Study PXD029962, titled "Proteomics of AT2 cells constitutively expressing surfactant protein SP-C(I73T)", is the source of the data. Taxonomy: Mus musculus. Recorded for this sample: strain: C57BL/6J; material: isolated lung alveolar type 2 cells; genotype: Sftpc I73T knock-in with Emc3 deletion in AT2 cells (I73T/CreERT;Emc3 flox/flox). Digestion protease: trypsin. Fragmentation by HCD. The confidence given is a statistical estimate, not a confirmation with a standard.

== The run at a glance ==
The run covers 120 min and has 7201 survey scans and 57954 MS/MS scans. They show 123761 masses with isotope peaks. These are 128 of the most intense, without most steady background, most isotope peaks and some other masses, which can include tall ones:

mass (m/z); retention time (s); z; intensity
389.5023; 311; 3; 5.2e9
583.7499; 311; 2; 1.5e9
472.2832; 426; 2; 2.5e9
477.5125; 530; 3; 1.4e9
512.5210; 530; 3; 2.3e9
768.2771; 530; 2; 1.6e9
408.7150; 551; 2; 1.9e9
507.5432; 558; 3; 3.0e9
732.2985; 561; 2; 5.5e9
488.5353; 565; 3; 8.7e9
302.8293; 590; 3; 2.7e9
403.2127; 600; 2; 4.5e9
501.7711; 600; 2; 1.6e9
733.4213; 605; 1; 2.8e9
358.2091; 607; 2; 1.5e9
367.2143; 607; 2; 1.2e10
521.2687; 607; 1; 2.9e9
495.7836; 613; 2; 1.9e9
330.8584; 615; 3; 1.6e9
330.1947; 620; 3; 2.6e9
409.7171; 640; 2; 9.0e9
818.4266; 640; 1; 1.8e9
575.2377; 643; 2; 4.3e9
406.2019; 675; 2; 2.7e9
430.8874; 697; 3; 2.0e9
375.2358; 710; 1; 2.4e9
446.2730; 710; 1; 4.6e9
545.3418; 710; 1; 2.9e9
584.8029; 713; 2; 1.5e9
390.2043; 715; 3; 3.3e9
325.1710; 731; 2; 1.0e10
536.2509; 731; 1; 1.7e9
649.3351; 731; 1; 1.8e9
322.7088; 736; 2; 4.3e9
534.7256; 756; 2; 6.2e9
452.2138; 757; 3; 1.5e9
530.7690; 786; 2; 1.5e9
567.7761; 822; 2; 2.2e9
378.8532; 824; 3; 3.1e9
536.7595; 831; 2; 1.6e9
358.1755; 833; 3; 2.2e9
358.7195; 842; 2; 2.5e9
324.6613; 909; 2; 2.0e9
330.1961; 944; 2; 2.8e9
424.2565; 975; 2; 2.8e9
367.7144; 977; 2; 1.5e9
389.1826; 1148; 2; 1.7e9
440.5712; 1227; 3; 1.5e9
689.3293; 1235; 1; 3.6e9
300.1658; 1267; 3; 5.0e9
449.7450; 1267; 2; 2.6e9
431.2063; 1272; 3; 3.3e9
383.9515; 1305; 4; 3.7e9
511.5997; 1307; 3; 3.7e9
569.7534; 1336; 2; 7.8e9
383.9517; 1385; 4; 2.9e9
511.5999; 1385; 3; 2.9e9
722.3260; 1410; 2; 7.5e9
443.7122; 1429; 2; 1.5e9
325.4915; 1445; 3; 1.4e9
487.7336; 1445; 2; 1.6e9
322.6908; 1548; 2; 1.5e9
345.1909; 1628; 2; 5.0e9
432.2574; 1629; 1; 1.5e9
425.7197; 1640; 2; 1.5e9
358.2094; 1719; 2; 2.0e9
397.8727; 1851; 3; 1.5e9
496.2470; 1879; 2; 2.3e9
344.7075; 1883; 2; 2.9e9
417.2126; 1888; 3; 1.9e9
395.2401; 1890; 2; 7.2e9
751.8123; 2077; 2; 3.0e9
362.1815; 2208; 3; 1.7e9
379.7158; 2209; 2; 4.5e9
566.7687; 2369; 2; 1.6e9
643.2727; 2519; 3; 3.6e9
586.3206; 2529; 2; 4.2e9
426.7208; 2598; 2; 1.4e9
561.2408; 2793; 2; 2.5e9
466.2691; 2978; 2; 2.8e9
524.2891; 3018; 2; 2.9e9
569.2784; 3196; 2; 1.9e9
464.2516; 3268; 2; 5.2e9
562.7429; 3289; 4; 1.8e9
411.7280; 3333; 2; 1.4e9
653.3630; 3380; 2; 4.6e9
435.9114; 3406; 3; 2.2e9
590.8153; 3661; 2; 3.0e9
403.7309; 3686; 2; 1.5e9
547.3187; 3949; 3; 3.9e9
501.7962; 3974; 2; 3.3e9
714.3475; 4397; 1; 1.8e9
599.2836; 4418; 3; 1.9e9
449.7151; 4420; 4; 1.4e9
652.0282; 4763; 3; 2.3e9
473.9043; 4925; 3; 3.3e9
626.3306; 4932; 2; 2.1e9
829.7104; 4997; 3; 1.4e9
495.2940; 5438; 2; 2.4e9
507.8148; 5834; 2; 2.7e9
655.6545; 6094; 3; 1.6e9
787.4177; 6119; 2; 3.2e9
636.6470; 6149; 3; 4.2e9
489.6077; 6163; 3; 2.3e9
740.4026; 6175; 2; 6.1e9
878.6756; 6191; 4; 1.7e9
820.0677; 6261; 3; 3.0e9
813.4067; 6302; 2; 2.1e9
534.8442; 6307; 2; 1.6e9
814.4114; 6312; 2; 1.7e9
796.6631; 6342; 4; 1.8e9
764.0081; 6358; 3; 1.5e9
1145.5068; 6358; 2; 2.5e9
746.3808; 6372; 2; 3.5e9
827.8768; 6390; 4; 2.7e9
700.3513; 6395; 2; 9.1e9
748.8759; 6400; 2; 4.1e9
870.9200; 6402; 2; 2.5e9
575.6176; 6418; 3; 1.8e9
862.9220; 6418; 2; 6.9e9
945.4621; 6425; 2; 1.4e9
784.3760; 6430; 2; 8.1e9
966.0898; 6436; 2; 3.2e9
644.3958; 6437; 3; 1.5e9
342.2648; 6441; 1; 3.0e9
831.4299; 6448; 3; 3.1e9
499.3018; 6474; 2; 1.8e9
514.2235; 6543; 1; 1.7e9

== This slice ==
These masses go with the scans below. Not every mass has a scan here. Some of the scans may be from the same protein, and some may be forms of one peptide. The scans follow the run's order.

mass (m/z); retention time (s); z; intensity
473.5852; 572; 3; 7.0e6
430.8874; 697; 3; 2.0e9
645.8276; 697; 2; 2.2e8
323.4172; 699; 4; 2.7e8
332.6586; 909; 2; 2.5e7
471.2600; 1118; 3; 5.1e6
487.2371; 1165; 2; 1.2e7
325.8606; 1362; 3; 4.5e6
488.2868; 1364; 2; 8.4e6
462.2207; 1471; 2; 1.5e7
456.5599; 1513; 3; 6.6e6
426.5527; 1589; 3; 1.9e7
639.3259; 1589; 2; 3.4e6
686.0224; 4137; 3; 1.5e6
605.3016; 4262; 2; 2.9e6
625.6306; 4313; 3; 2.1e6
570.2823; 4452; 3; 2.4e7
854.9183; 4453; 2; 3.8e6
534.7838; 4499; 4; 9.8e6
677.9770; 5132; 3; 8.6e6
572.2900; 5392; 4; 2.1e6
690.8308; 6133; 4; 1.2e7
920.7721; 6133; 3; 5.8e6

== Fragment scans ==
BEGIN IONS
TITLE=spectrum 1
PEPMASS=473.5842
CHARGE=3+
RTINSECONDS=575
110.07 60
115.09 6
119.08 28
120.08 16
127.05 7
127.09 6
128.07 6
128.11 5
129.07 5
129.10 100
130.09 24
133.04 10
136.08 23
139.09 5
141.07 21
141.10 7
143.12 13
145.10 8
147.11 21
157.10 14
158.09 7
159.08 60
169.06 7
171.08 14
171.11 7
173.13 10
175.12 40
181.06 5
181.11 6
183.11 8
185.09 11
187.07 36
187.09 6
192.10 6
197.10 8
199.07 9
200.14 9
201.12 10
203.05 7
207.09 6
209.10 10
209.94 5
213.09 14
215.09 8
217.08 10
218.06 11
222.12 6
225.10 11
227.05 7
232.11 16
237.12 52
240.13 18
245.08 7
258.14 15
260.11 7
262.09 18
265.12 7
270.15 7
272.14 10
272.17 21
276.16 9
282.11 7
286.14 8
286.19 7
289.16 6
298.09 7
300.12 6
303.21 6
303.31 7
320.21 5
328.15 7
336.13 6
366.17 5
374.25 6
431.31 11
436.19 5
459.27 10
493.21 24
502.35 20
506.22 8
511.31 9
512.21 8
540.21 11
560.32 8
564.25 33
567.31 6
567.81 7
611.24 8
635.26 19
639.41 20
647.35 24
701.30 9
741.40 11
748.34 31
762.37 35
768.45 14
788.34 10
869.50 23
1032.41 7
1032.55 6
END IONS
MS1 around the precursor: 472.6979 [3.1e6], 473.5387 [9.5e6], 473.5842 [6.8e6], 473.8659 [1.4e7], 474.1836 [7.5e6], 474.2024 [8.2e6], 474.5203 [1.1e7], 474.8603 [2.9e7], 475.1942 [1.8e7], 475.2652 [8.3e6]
Labelled peaks:
y1+ +K: 147.11
y2+ +R: 303.21
y3+ +K: 431.31
y4+ +A: 502.35
y5+ +H: 639.41
y5++: 320.21
y6+ +E: 768.45
y7+ +T: 869.50
y8+ +Y: 1032.55
y9++ +T: 567.31
b2+ +DA: 187.07
b3+ +V: 286.14
y1-H2O+: 129.10
y1-NH3+: 130.09
y2-NH3+: 286.19
b2-H2O+: 169.06
a2+: 159.08
a3+: 258.14
internal TYT: 366.17
immonium H: 110.07
immonium Y: 136.08
y9++ isotope: 567.81
Potential peptides:
1. DAVTYTEHAKRK (confidence 99%)

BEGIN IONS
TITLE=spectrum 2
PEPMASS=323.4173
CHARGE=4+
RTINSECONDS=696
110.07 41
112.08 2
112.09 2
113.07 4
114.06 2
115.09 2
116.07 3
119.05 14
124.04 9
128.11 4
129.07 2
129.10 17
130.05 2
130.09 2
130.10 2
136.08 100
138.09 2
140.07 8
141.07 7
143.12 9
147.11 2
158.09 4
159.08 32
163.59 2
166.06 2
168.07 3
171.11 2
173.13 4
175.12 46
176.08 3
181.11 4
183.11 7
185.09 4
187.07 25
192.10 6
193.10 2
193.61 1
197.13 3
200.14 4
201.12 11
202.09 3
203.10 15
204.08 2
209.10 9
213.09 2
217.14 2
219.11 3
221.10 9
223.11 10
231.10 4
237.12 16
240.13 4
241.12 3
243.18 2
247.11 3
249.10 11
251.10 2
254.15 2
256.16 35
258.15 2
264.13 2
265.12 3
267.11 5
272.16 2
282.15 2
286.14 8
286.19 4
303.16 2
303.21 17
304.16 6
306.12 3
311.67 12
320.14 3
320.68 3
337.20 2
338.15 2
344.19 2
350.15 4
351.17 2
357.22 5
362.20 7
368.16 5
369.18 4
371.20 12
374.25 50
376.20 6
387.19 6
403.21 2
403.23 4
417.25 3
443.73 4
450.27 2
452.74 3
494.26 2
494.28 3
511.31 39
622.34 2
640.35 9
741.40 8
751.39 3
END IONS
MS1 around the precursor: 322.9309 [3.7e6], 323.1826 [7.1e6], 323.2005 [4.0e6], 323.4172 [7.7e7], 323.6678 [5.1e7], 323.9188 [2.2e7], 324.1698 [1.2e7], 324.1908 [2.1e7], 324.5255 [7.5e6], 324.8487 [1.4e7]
Compared with scan 1, this peptide measures about 128.09 Da lighter. The peaks in common include that scan's b2+ and b3+. Moved by the same mass, divided by the ion's charge: scan 1's y2+ to 175.12 (y1+ here), y3+ to 303.21 (y2+ here), y4+ to 374.25 (y3+ here), y5+ to 511.31 (y4+ here), y5++ to 256.16 (y4++ here).
Labelled peaks:
y1+ +R: 175.12
y2+ +K: 303.21
y3+ +A: 374.25
y4+ +H: 511.31
y4++: 256.16
y5+ +E: 640.35
y5++: 320.68
y6+ +T: 741.40
y6++: 371.20
y7++ +Y: 452.74
b2+ +DA: 187.07
b3+ +V: 286.14
b4+ +T: 387.19
y1-NH3+: 158.09
y2-NH3+: 286.19
y3-NH3+: 357.22
y4-NH3+: 494.28
y5-H2O+: 622.34
y5-H2O++: 311.67
y6-H2O++: 362.20
y7-H2O++: 443.73
y8-H2O++: 494.26
b4-H2O+: 369.18
a2+: 159.08
a3+: 258.15
internal AV-CO: 143.12
internal AV: 171.11
internal VT-CO: 173.13
internal HA-CO: 181.11
internal VT-H2O: 183.11
internal AK: 200.14
internal VT: 201.12
internal TE-CO: 203.10
internal HA: 209.10
internal TE-H2O: 213.09
internal TE: 231.10
internal TY-CO: 237.12
internal TY-H2O: 247.11
internal EH-H2O: 249.10
internal AVT-H2O: 254.15
internal TY: 265.12
internal EH: 267.11
internal AVT: 272.16
internal EHA-H2O: 320.14
internal HAK: 337.20
internal EHA: 338.15
internal TEH-H2O: 350.15
internal TEH: 368.16
immonium H: 110.07
immonium R-NH3: 112.09
immonium Y: 136.08
Potential peptides:
1. DAVTYTEHAKR (confidence 99%)

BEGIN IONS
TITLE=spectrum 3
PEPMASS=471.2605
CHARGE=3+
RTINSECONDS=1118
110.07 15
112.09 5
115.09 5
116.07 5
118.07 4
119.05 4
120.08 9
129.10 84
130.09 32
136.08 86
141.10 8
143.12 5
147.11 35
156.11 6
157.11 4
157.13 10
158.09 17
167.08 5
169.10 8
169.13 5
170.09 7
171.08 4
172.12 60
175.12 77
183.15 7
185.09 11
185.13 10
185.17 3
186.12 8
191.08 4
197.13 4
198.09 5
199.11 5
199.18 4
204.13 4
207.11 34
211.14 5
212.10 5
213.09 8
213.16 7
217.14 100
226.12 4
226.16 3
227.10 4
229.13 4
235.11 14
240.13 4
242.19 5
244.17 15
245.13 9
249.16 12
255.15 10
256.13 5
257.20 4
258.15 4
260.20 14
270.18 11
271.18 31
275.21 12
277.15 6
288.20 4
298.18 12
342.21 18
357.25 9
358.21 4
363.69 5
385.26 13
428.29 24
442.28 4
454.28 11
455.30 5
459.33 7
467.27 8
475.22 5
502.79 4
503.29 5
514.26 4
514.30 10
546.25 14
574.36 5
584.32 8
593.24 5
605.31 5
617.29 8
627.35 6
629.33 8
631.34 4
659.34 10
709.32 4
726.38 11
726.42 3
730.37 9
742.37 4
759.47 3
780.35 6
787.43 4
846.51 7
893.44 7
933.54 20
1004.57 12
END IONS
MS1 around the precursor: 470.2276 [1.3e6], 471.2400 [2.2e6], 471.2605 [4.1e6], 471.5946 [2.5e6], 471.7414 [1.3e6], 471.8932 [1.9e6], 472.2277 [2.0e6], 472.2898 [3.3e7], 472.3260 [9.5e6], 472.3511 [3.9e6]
Labelled peaks:
y1+ +K: 147.11
y2+ +K: 275.21
y4+ +AI: 459.33
y5+ +D: 574.36
y6+ +K[Carbamidomethyl]: 759.47
y7+ +S: 846.51
y8+ +S: 933.54
y8++: 467.27
y9+ +A: 1004.57
y9++: 502.79
y10++ +Y: 584.32
b2+ +MI: 245.13
y1-H2O+: 129.10
y1-NH3+: 130.09
y2-H2O+: 257.20
a2+: 217.14
internal SSK[Carbamidomethyl]D: 475.22
immonium Y: 136.08
y9++ isotope: 503.29
Potential peptides:
1. MIYASSK[Carbamidomethyl]DAIKK (confidence 90%)

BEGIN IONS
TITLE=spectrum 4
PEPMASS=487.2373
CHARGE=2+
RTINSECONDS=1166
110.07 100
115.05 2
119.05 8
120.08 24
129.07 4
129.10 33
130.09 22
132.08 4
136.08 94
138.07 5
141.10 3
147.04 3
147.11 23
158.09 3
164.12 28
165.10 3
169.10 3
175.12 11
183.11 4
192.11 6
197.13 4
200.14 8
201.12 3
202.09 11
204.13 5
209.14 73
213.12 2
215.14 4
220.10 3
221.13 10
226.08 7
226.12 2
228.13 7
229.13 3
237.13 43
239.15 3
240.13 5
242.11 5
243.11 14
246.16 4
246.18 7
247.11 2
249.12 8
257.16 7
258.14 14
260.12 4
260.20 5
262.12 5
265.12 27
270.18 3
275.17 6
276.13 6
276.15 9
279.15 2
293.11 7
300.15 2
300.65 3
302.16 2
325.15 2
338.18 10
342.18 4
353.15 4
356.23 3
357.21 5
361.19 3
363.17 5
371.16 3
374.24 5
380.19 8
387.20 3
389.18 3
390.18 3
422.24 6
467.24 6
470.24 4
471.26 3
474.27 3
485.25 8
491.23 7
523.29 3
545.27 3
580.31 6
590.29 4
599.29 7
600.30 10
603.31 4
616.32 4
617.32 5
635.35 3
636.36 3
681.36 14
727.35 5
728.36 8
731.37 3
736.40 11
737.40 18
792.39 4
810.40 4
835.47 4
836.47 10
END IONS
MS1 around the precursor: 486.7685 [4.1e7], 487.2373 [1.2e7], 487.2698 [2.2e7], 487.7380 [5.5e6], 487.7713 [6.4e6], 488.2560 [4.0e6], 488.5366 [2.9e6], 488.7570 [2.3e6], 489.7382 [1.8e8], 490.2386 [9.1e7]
Labelled peaks:
y1+ +K: 147.11
y2+ +Q: 275.17
y3+ +F: 422.24
y4+ +T: 523.29
y5+ +G: 580.31
y6+ +T: 681.36
y7+ +E: 810.40
b2+ +YE: 293.11
y1-H2O+: 129.10
y1-NH3+: 130.09
y2-H2O+: 257.16
y2-NH3+: 258.14
y7-H2O+: 792.39
a2+: 265.12
internal TGT-H2O: 242.11
internal TGT: 260.12
immonium F: 120.08
immonium Y: 136.08
Potential peptides:
1. YETGTFQK (confidence 99%)
Probably mixed in: HVTFNQVK (2+), giving b2+ 237.13, y2+ 246.18, b3+ 338.18, y3+ 374.24, b4+ 485.25, b5+ 599.29, y5+ 635.35, b6+ 727.35, y6+ 736.40, y7+ 835.47

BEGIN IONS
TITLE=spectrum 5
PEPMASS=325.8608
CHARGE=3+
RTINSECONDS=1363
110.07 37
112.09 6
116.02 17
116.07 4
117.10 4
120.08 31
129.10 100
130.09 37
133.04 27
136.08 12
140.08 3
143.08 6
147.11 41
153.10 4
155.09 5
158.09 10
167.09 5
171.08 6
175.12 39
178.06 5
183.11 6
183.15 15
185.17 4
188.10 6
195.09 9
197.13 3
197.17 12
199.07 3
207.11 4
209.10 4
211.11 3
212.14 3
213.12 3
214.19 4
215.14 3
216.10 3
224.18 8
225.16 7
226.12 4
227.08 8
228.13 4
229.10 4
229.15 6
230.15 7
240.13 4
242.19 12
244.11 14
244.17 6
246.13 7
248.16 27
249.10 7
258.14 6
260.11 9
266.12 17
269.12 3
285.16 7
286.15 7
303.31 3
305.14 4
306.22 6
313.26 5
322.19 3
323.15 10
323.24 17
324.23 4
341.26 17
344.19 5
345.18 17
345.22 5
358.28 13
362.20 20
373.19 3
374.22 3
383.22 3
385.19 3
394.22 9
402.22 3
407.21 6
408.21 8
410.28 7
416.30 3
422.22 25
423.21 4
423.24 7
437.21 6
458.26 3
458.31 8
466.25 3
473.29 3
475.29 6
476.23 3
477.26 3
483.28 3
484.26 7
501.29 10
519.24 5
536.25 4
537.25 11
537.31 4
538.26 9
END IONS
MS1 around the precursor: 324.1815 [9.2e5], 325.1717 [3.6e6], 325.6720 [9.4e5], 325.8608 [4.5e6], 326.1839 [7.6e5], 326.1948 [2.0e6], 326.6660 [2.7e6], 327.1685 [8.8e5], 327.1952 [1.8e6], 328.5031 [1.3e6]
Labelled peaks:
y1+ +K: 147.11
y2+ +T: 248.16
y3+ +N: 362.20
y4+ +L: 475.29
b2+ +KL: 242.19
b3+ +V: 341.26
b4+ +C[Carbamidomethyl]: 501.29
y1-H2O+: 129.10
y1-NH3+: 130.09
y2-H2O+: 230.15
y2-NH3++: 116.07
y3-H2O+: 344.19
y3-NH3+: 345.18
y4-NH3+: 458.26
b2-H2O+: 224.18
b2-NH3+: 225.16
b3-H2O+: 323.24
b3-NH3+: 324.23
b4-H2O+: 483.28
b4-NH3+: 484.26
a2+: 214.19
a3+: 313.26
a4+: 473.29
internal LVC[Carbamidomethyl]: 373.19
immonium C(cam): 133.04
Potential peptides:
1. KLVC[Carbamidomethyl]LNTK (confidence 99%)

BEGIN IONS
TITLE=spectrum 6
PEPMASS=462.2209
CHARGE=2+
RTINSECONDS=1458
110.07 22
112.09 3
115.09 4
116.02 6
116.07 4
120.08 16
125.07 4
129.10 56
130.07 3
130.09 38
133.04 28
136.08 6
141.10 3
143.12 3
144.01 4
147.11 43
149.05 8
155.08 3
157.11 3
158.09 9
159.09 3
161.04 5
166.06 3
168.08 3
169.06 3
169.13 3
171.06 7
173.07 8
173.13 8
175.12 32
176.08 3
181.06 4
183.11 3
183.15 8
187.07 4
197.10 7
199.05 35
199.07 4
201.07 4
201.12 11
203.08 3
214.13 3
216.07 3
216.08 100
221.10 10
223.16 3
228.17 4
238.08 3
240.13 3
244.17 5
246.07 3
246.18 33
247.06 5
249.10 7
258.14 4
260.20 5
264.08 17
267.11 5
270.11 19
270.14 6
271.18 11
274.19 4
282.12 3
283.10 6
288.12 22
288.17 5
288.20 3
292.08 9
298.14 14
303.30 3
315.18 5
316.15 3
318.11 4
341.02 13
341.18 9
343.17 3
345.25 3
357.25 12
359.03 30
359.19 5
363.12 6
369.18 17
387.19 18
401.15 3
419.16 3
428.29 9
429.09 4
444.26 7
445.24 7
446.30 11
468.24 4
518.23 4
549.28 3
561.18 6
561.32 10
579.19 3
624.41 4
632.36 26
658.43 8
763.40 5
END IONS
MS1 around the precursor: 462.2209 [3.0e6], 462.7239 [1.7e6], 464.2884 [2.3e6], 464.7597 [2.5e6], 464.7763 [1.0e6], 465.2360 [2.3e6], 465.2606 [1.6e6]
Labelled peaks:
y1+ +K: 147.11
y2+ +V: 246.18
y3+ +V: 345.25
y4+ +T: 446.30
y5+ +D: 561.32
y6+ +A: 632.36
y7+ +M: 763.40
b2+ +C[Carbamidomethyl]M: 292.08
b3+ +A: 363.12
b5+ +DT: 579.19
y1-H2O+: 129.10
y1-NH3+: 130.09
y2-H2O+: 228.17
y4-H2O+: 428.29
b5-H2O+: 561.18
a1+: 133.04
a2+: 264.08
internal ADT-H2O: 270.11
internal ADT: 288.12
internal DTV-H2O: 298.14
internal DTV: 316.15
internal MAD: 318.11
internal ADTV: 387.19
internal MADT: 419.16
Potential peptides:
1. C[Carbamidomethyl]MADTVVK (confidence 99%)

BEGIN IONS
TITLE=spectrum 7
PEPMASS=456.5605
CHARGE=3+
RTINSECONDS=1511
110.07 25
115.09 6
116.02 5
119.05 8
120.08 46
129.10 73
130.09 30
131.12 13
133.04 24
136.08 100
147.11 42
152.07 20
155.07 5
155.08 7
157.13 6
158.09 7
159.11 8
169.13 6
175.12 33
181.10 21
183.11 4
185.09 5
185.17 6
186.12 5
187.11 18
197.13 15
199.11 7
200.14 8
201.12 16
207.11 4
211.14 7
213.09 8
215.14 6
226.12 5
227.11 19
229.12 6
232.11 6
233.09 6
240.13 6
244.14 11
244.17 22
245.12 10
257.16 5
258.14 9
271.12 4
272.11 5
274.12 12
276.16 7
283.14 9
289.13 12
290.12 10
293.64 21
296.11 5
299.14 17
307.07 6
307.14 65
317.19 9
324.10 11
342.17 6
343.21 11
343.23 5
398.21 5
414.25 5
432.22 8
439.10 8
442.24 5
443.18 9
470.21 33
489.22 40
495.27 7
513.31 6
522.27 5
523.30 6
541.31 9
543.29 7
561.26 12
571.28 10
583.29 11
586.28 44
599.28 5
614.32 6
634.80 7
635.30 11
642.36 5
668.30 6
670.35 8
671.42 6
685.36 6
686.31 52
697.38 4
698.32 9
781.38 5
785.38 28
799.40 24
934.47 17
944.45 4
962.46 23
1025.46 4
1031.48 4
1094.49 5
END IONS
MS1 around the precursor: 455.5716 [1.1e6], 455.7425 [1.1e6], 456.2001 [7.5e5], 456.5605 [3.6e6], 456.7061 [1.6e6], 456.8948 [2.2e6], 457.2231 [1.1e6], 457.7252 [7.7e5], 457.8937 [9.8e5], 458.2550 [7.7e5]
Labelled peaks:
y1+ +K: 147.11
y2+ +C[Carbamidomethyl]: 307.14
y3+ +Y: 470.21
y4+ +L: 583.29
y5+ +D: 698.32
y8+ +PTE: 1025.46
y10++ +SR: 634.80
b2+ +VS: 187.11
b3+ +R: 343.21
b5+ +PT: 541.31
b6+ +E: 670.35
b7+ +D: 785.38
y1-H2O+: 129.10
y1-NH3+: 130.09
y2-H2O+: 289.13
y2-NH3+: 290.12
b5-H2O+: 523.30
b9-H2O++: 522.27
a2+: 159.11
a5+: 513.31
a6+: 642.36
internal SRPT: 442.24
internal PTED: 443.18
immonium C(cam): 133.04
immonium Y: 136.08
Potential peptides:
1. VSRPTEDLYC[Carbamidomethyl]K (confidence 99%)

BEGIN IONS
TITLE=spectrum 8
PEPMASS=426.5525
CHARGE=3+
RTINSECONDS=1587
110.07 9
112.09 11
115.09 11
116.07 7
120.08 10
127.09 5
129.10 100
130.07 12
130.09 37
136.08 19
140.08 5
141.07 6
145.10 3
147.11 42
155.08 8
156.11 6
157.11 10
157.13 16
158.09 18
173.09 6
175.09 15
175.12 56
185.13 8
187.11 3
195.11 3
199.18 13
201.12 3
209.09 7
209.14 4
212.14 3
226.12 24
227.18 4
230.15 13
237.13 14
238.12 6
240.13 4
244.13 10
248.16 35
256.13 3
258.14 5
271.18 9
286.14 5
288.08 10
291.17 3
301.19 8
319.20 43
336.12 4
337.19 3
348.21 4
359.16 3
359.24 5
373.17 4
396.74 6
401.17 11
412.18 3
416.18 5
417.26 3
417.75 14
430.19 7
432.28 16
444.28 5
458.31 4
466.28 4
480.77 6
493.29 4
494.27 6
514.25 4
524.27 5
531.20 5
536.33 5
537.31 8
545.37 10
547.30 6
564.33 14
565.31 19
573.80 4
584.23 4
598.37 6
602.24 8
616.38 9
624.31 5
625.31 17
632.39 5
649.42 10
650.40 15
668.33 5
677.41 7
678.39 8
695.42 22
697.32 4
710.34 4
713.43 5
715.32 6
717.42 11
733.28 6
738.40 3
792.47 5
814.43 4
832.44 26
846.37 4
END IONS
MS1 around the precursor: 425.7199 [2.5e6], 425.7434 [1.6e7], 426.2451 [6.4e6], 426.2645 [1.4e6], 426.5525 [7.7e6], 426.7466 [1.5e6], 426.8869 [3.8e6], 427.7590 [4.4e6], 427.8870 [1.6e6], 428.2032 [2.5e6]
Labelled peaks:
y1+ +K: 147.11
y2+ +T: 248.16
y3+ +A: 319.20
y4+ +I: 432.28
y5+ +L: 545.37
y7+ +GD: 717.42
y8+ +D: 832.44
y9++ +K: 480.77
y11++ +AD: 573.80
b7+: 733.28
b8+ +L: 846.37
y1-H2O+: 129.10
y1-NH3+: 130.09
y2-H2O+: 230.15
y2-NH3++: 116.07
y3-H2O+: 301.19
y8-H2O+: 814.43
a2+: 175.09
internal GDL: 286.14
internal DGD: 288.08
internal DKD: 359.16
internal DGDL: 401.17
internal DKDG: 416.18
internal ADKD: 430.19
Potential peptides:
1. MADKDGDLIATK (confidence 99%)

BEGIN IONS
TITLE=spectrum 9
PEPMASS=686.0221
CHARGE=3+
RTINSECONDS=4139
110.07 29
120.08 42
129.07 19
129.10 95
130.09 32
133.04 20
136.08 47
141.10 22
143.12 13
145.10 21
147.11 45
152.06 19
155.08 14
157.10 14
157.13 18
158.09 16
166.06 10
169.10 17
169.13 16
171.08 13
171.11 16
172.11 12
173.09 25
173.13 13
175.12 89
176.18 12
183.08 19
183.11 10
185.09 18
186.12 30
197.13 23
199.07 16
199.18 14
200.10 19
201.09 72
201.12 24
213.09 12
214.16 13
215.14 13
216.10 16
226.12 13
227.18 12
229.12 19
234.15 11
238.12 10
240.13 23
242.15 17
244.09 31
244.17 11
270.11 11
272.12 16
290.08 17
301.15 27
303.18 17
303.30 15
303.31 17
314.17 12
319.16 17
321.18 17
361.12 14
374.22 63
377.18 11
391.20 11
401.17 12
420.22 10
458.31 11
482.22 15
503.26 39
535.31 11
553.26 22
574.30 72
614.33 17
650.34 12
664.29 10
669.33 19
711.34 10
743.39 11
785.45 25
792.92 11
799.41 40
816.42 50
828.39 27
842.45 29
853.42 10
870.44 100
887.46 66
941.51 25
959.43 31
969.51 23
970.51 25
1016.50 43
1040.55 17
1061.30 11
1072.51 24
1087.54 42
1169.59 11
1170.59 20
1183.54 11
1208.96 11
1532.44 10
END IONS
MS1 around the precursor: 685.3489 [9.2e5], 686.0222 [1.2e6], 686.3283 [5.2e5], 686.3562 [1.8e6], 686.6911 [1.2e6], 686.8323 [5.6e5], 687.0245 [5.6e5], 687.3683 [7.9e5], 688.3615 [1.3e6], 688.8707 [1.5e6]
Labelled peaks:
y1+ +R: 175.12
y2+ +Q: 303.18
y3+ +A: 374.22
y4+ +E: 503.26
y5+ +A: 574.30
y7+ +EL: 816.42
y8+ +A: 887.46
y9+ +E: 1016.50
y10+ +A: 1087.54
b6+: 614.33
b8+ +QG: 799.41
b9+ +A: 870.44
b10+ +V: 969.51
b11+ +A: 1040.55
b12+ +E: 1169.59
y1-NH3+: 158.09
b8-H2O++: 391.20
b9-NH3+: 853.42
a9+: 842.45
a10+: 941.51
internal LGA: 242.15
internal AEA: 272.12
internal AEL: 314.17
internal AEAE: 401.17
b10+ isotope: 970.51
Potential peptides:
1. TRDLGAQGAVAEAELAEAQR (confidence 99%)
Probably mixed in: TAQIMFQAYGDK (2+), giving y1+ 147.11, b2+ 173.09, b3+ 301.15, y3+ 319.16, y4+ 482.22, y5+ 553.26, y7+ 828.39, y8+ 959.43, y9+ 1072.51

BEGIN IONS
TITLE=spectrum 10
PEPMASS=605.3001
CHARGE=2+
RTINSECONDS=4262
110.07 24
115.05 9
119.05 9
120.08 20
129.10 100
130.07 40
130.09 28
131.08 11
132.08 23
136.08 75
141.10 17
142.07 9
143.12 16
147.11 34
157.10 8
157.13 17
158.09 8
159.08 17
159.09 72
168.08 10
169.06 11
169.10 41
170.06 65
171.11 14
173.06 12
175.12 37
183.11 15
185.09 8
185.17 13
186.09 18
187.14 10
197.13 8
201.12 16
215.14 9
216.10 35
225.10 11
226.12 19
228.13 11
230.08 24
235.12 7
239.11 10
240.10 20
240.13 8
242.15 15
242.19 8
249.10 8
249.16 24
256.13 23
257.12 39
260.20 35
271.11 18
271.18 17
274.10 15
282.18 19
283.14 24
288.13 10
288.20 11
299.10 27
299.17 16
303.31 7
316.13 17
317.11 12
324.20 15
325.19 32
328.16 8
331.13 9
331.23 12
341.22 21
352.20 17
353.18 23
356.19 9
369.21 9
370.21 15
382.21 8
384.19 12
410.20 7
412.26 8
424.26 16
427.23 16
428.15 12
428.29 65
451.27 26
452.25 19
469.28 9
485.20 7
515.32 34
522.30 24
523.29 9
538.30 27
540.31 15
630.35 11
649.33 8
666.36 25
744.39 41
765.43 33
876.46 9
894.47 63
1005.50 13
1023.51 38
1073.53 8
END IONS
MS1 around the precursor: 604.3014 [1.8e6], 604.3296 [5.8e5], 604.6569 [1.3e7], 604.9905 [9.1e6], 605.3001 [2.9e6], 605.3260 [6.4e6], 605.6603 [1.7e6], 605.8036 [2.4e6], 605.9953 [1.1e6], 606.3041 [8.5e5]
Labelled peaks:
y1+ +R: 175.12
y2+ +I: 288.20
y3+ +Y: 451.27
y4+ +S: 538.30
y5+ +Q: 666.36
y6+ +V: 765.43
y7+ +E: 894.47
y8+ +E: 1023.51
b2+ +WE: 316.13
y1-NH3+: 158.09
y2-NH3+: 271.18
y5-NH3+: 649.33
y7-H2O+: 876.46
y8-H2O+: 1005.50
a2+: 288.13
immonium Y: 136.08
immonium W: 159.09
Potential peptides:
1. WEEVQSYIR (confidence 99%)

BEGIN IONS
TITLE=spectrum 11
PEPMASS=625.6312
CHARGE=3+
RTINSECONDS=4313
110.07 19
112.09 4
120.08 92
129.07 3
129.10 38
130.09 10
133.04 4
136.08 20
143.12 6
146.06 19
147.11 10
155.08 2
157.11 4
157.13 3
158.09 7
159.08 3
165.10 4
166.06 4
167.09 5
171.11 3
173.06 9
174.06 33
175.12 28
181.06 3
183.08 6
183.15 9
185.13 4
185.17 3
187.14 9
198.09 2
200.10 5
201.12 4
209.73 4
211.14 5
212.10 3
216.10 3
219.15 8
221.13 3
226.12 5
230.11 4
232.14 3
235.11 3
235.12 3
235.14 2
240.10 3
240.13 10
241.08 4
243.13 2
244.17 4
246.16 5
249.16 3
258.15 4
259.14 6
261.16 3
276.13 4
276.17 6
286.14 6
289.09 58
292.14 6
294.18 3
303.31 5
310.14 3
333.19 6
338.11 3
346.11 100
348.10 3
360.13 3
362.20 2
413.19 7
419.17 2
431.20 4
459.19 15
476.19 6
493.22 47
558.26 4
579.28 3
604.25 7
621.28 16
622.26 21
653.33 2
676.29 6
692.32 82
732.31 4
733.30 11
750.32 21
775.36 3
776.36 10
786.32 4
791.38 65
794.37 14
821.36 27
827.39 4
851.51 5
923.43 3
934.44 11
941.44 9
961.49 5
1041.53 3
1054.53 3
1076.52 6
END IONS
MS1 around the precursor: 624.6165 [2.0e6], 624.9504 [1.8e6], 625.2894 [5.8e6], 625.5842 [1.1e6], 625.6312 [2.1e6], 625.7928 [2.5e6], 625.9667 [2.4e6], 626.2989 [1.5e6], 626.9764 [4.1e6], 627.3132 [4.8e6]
Labelled peaks:
y1+ +R: 175.12
y2+ +T: 276.17
y4+ +GC[Carbamidomethyl]: 493.22
y5+ +E: 622.26
y6+ +Q: 750.32
y7+ +A: 821.36
y8+ +L: 934.44
b5+: 579.28
b7+ +NT: 794.37
b8+ +F: 941.44
b9+ +L: 1054.53
y1-H2O+: 157.11
y1-NH3+: 158.09
y2-NH3+: 259.14
y3-NH3+: 419.17
y4-NH3+: 476.19
y5-H2O+: 604.25
y6-H2O+: 732.31
y6-NH3+: 733.30
b6-NH3+: 676.29
b7-H2O+: 776.36
b8-H2O+: 923.43
immonium R-NH3: 112.09
immonium F: 120.08
immonium C(cam): 133.04
Potential peptides:
1. KTSDFNTFLAQEGC[Carbamidomethyl]TR (confidence 99%)

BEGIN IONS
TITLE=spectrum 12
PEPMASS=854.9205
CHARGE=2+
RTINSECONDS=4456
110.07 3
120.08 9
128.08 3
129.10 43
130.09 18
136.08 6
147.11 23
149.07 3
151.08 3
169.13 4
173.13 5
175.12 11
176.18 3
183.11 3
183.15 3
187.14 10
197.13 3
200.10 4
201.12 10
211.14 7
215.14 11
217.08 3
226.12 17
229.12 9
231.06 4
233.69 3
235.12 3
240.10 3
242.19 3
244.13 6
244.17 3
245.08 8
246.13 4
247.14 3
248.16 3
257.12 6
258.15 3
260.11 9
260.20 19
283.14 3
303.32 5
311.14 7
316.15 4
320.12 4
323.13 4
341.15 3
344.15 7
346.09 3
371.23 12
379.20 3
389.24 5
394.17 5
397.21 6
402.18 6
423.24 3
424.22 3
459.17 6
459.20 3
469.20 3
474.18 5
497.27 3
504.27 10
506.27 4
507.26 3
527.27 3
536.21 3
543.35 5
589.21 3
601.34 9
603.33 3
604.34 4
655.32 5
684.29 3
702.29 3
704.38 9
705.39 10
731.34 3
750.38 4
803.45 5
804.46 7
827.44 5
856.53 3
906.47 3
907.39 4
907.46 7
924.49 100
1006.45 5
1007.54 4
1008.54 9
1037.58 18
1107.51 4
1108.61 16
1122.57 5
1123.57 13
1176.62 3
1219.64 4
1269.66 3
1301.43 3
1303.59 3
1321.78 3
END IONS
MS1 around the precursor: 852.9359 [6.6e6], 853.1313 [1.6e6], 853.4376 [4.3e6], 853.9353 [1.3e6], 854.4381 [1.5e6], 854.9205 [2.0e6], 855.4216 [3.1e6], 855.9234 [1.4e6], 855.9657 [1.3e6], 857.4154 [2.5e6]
Labelled peaks:
y1+ +K: 147.11
y2+ +L: 260.20
y3+ +E: 389.24
y4+ +D: 504.27
y5+ +V: 603.33
y6+ +T: 704.38
y7+ +V: 803.45
y9+ +GF: 1007.54
y10+ +D: 1122.57
b2+ +ID: 229.12
b3+ +D: 344.15
b4+ +D: 459.17
b6+ +KD: 702.29
y1-H2O+: 129.10
y1-NH3+: 130.09
y2-H2O+: 242.19
y3-H2O+: 371.23
b6-H2O+: 684.29
a2+: 201.12
a3+: 316.15
internal DGF: 320.12
internal DDD: 346.09
internal DDDK: 474.18
immonium F: 120.08
Potential peptides:
1. IDDDKDGFVTVDELK (confidence 99%)

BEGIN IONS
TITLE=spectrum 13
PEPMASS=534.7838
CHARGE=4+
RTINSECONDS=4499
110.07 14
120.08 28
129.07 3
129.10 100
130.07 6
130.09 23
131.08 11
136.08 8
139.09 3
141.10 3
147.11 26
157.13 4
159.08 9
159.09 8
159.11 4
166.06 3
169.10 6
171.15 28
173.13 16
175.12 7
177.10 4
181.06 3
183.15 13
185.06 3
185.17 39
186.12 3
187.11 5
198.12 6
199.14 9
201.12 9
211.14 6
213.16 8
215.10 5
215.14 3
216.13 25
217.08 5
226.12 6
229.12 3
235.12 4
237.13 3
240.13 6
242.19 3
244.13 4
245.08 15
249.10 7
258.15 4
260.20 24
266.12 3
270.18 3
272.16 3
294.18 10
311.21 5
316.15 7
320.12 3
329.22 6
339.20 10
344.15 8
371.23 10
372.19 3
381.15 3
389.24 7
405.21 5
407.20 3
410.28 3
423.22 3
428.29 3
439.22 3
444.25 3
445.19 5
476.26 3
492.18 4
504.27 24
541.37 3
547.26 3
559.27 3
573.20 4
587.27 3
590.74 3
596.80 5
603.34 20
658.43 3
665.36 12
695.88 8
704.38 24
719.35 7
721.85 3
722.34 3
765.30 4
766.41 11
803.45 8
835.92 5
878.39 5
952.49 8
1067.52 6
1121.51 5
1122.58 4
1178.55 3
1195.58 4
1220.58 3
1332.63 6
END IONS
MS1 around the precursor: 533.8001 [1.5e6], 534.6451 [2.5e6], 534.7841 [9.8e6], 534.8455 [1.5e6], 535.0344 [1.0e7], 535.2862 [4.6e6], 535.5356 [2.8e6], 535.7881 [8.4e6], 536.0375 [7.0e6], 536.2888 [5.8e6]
Relative to scan 12, this peptide measures about 427.28 Da heavier. The peaks in common include scan 12's y1+, y2+, y3+, y4+, y5+, y6+ and y7+.
Labelled peaks:
y1+ +K: 147.11
y2+ +L: 260.20
y3+ +E: 389.24
y4+ +D: 504.27
y5+ +V: 603.34
y6+ +T: 704.38
y7+ +V: 803.45
b2+ +IV: 213.16
b4+ +SK: 428.29
b5+ +I: 541.37
y1-H2O+: 129.10
y1-NH3+: 130.09
y2-H2O+: 242.19
y3-H2O+: 371.23
b4-H2O+: 410.28
a2+: 185.17
internal SKI-H2O: 311.21
internal TVD: 316.15
internal DGF: 320.12
internal SKI: 329.22
internal IDD: 344.15
internal GFVT: 405.21
internal SKID: 444.25
internal TVDE: 445.19
immonium F: 120.08
Potential peptides:
1. IVSKIDDDKDGFVTVDELK (confidence 99%)

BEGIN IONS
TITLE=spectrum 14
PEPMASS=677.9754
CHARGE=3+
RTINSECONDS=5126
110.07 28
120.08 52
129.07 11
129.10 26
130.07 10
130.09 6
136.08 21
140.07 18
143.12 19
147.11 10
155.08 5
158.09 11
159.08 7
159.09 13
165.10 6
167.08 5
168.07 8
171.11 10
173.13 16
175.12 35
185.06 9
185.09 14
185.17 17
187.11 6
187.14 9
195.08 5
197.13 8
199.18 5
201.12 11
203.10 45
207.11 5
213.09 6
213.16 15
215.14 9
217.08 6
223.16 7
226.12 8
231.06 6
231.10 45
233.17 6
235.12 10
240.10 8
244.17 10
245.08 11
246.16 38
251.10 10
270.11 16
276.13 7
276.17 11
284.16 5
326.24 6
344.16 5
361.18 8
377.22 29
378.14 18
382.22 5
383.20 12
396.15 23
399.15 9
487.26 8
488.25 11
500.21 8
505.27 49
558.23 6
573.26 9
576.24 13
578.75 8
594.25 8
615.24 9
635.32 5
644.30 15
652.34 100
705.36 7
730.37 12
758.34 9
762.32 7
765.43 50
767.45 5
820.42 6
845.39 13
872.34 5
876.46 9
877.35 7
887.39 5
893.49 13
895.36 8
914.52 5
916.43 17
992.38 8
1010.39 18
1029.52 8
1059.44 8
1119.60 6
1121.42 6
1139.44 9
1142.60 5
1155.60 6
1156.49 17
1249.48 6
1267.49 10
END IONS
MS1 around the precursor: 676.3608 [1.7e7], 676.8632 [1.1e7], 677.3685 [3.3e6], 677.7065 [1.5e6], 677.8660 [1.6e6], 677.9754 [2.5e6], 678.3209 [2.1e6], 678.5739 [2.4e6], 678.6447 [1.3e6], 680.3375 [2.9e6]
Labelled peaks:
y1+ +R: 175.12
y2+ +T: 276.17
y3+ +T: 377.22
y4+ +Q: 505.27
y5+ +F: 652.34
y6+ +L: 765.43
y7+ +Q: 893.49
b3+ +EEH: 396.15
b5+ +PT: 594.25
b7+ +WD: 895.36
b8+ +D: 1010.39
b10+ +EQ: 1267.49
y1-NH3+: 158.09
y4-H2O+: 487.26
y4-NH3+: 488.25
y5-NH3+: 635.32
y7-NH3+: 876.46
b3-H2O+: 378.14
b5-H2O+: 576.24
b6-H2O+: 762.32
b7-H2O+: 877.35
b8-H2O+: 992.38
b9-H2O+: 1121.42
b10-H2O+: 1249.48
a2+: 231.10
internal TT-H2O: 185.09
internal TT: 203.10
internal DE-CO: 217.08
internal DD: 231.06
internal HP: 235.12
internal DE: 245.08
internal FQ: 276.13
internal PTWD: 500.21
internal PTWDD: 615.24
immonium H: 110.07
immonium F: 120.08
immonium W: 159.09
Potential peptides:
1. EEHPTWDDEQLFQTTR (confidence 99%)

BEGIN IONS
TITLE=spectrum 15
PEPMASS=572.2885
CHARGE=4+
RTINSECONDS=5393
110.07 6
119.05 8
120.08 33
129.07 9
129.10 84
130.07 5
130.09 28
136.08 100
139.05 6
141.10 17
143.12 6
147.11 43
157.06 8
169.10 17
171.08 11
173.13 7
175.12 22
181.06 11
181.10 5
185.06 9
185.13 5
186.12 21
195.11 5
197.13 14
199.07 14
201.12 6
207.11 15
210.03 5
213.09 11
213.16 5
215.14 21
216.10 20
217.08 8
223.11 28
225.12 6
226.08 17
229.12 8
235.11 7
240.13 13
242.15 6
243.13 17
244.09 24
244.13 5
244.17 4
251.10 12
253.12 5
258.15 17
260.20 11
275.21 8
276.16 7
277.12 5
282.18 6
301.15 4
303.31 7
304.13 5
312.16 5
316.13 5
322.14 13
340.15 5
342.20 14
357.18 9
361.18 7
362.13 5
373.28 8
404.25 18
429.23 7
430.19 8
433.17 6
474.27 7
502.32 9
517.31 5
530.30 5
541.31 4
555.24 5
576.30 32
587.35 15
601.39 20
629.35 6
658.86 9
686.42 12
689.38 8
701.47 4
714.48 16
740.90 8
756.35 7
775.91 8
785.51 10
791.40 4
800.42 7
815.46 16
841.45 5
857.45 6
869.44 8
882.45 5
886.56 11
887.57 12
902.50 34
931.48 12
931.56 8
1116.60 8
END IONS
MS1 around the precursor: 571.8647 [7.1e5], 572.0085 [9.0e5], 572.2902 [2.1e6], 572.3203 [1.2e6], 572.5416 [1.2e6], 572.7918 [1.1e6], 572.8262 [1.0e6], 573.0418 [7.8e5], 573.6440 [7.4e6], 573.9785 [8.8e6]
Labelled peaks:
y1+ +K: 147.11
y2+ +E: 276.16
y3+ +K: 404.25
y5+ +GD: 576.30
y6+ +I: 689.38
y8+ +NQ: 931.48
y9+ +K[Carbamidomethyl]: 1116.60
y11++ +SL: 658.86
y13++ +AY: 775.91
y14++ +Y: 857.45
b2+ +NE: 244.09
b3+ +L: 357.18
y1-H2O+: 129.10
y1-NH3+: 130.09
y2-H2O+: 258.15
y7-NH3+: 800.42
b2-H2O+: 226.08
b3-NH3+: 340.15
b5-H2O+: 555.24
a2+: 216.10
internal GDK: 301.15
internal SYA-H2O: 304.13
internal SYA: 322.14
internal GDKE: 430.19
internal LK[Carbamidomethyl]NQ: 541.31
immonium Y: 136.08
Potential peptides:
1. NELESYAYSLK[Carbamidomethyl]NQIGDKEK (confidence 70%)
2. none of these (confidence 30%)

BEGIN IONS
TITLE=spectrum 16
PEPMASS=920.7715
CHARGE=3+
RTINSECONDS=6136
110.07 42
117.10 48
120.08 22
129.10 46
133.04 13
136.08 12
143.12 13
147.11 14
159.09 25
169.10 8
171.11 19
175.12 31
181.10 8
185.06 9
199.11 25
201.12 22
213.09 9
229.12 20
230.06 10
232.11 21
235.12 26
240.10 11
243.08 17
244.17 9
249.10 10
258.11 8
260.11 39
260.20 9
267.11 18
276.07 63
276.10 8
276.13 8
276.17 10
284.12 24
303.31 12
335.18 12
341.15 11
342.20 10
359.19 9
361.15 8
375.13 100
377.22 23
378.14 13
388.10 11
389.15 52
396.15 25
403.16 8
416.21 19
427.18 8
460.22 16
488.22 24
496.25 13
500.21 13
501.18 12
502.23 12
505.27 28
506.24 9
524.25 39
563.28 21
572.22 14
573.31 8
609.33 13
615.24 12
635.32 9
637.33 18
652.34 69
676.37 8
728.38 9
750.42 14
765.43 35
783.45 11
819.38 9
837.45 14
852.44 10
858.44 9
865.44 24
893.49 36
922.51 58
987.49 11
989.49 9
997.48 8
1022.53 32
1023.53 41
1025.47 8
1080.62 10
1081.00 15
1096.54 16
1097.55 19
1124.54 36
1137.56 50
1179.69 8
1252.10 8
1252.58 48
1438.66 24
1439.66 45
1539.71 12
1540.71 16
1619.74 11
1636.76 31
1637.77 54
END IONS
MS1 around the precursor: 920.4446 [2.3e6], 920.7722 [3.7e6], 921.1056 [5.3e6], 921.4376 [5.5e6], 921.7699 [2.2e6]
Relative to scan 14, the neutral mass is about 728.39 Da heavier. Recurring here: that scan's y1+, y2+, y3+, y4+, y5+, y6+ and y7+. Moved by the same mass: that scan's b3+ to 1124.54 (b9+ here).
Labelled peaks:
y1+ +R: 175.12
y2+ +T: 276.17
y3+ +T: 377.22
y4+ +Q: 505.27
y5+ +F: 652.34
y6+ +L: 765.43
y7+ +Q: 893.49
y8+ +E: 1022.53
y9+ +D: 1137.56
y10+ +D: 1252.58
y11+ +W: 1438.66
y12+ +T: 1539.71
y13+ +P: 1636.76
b2+ +VC[Carbamidomethyl]: 260.11
b3+ +D: 375.13
b4+ +L: 488.22
b7+ +LKE: 858.44
b8+ +E: 987.49
b9+ +H: 1124.54
y5-NH3+: 635.32
y13-NH3+: 1619.74
a2+: 232.11
a4+: 460.22
a9+: 1096.54
internal DLL: 342.20
internal EEH-H2O: 378.14
internal C[Carbamidomethyl]DL: 389.15
internal EEH: 396.15
internal TWD: 403.16
internal PTWD: 500.21
internal C[Carbamidomethyl]DLL: 502.23
internal KEEH: 524.25
internal PTWDD: 615.24
immonium H: 110.07
immonium F: 120.08
immonium C(cam): 133.04
immonium W: 159.09
y8+ isotope: 1023.53
a9+ isotope: 1097.55
y12+ isotope: 1540.71
y13+ isotope: 1637.77
Potential peptides:
1. VC[Carbamidomethyl]DLLKEEHPTWDDEQLFQTTR (confidence 99%)

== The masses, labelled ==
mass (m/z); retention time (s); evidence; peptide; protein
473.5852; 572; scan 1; DAVTYTEHAKRK; H4c1
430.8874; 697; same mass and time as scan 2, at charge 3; DAVTYTEHAKR; H4c1
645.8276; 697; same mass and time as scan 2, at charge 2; DAVTYTEHAKR; H4c1
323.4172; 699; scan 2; DAVTYTEHAKR; H4c1
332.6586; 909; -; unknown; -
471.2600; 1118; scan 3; MIYASSK[Carbamidomethyl]DAIKK; Dstn (or a close relative)
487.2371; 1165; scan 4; YETGTFQK; Dtymk
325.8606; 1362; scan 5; KLVC[Carbamidomethyl]LNTK; Ptgs1
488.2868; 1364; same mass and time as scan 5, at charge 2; KLVC[Carbamidomethyl]LNTK; Ptgs1
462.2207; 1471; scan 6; C[Carbamidomethyl]MADTVVK; Micos10
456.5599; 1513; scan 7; VSRPTEDLYC[Carbamidomethyl]K; Lama5
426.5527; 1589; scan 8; MADKDGDLIATK; Calu
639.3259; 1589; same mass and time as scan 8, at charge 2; MADKDGDLIATK; Calu
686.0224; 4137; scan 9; TRDLGAQGAVAEAELAEAQR; Lama5
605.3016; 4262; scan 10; WEEVQSYIR; Ktn1
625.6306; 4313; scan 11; KTSDFNTFLAQEGC[Carbamidomethyl]TR; Chordc1
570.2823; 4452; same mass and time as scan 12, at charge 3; IDDDKDGFVTVDELK; Calu
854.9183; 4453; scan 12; IDDDKDGFVTVDELK; Calu
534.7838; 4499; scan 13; IVSKIDDDKDGFVTVDELK; Calu
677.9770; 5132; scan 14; EEHPTWDDEQLFQTTR; Ptgs1
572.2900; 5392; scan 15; NELESYAYSLK[Carbamidomethyl]NQIGDKEK (uncertain); Hspa5, if the peptide is right
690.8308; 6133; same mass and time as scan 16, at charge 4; VC[Carbamidomethyl]DLLKEEHPTWDDEQLFQTTR; Ptgs1
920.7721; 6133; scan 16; VC[Carbamidomethyl]DLLKEEHPTWDDEQLFQTTR; Ptgs1

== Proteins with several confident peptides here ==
- Scans 1 and 2: 2 peptides of Histone H4 (H4c1, P62806). These scans cover residues 69-80 of its 103 residues.
- Scans 5, 14 and 16: 3 peptides of Prostaglandin G/H synthase 1 (Ptgs1, P22437). These scans cover residues 314-335 and 568-575 of its 602 residues.
- Scans 7 and 9: 2 peptides of Laminin subunit alpha-5 (Lama5, Q61001). These scans cover residues 78-88 and 2330-2349 of its 3718 residues.
- Scans 8, 12 and 13: 3 peptides of Calumenin (Calu, O35887). These scans cover residues 76-94 and 162-173 of its 315 residues.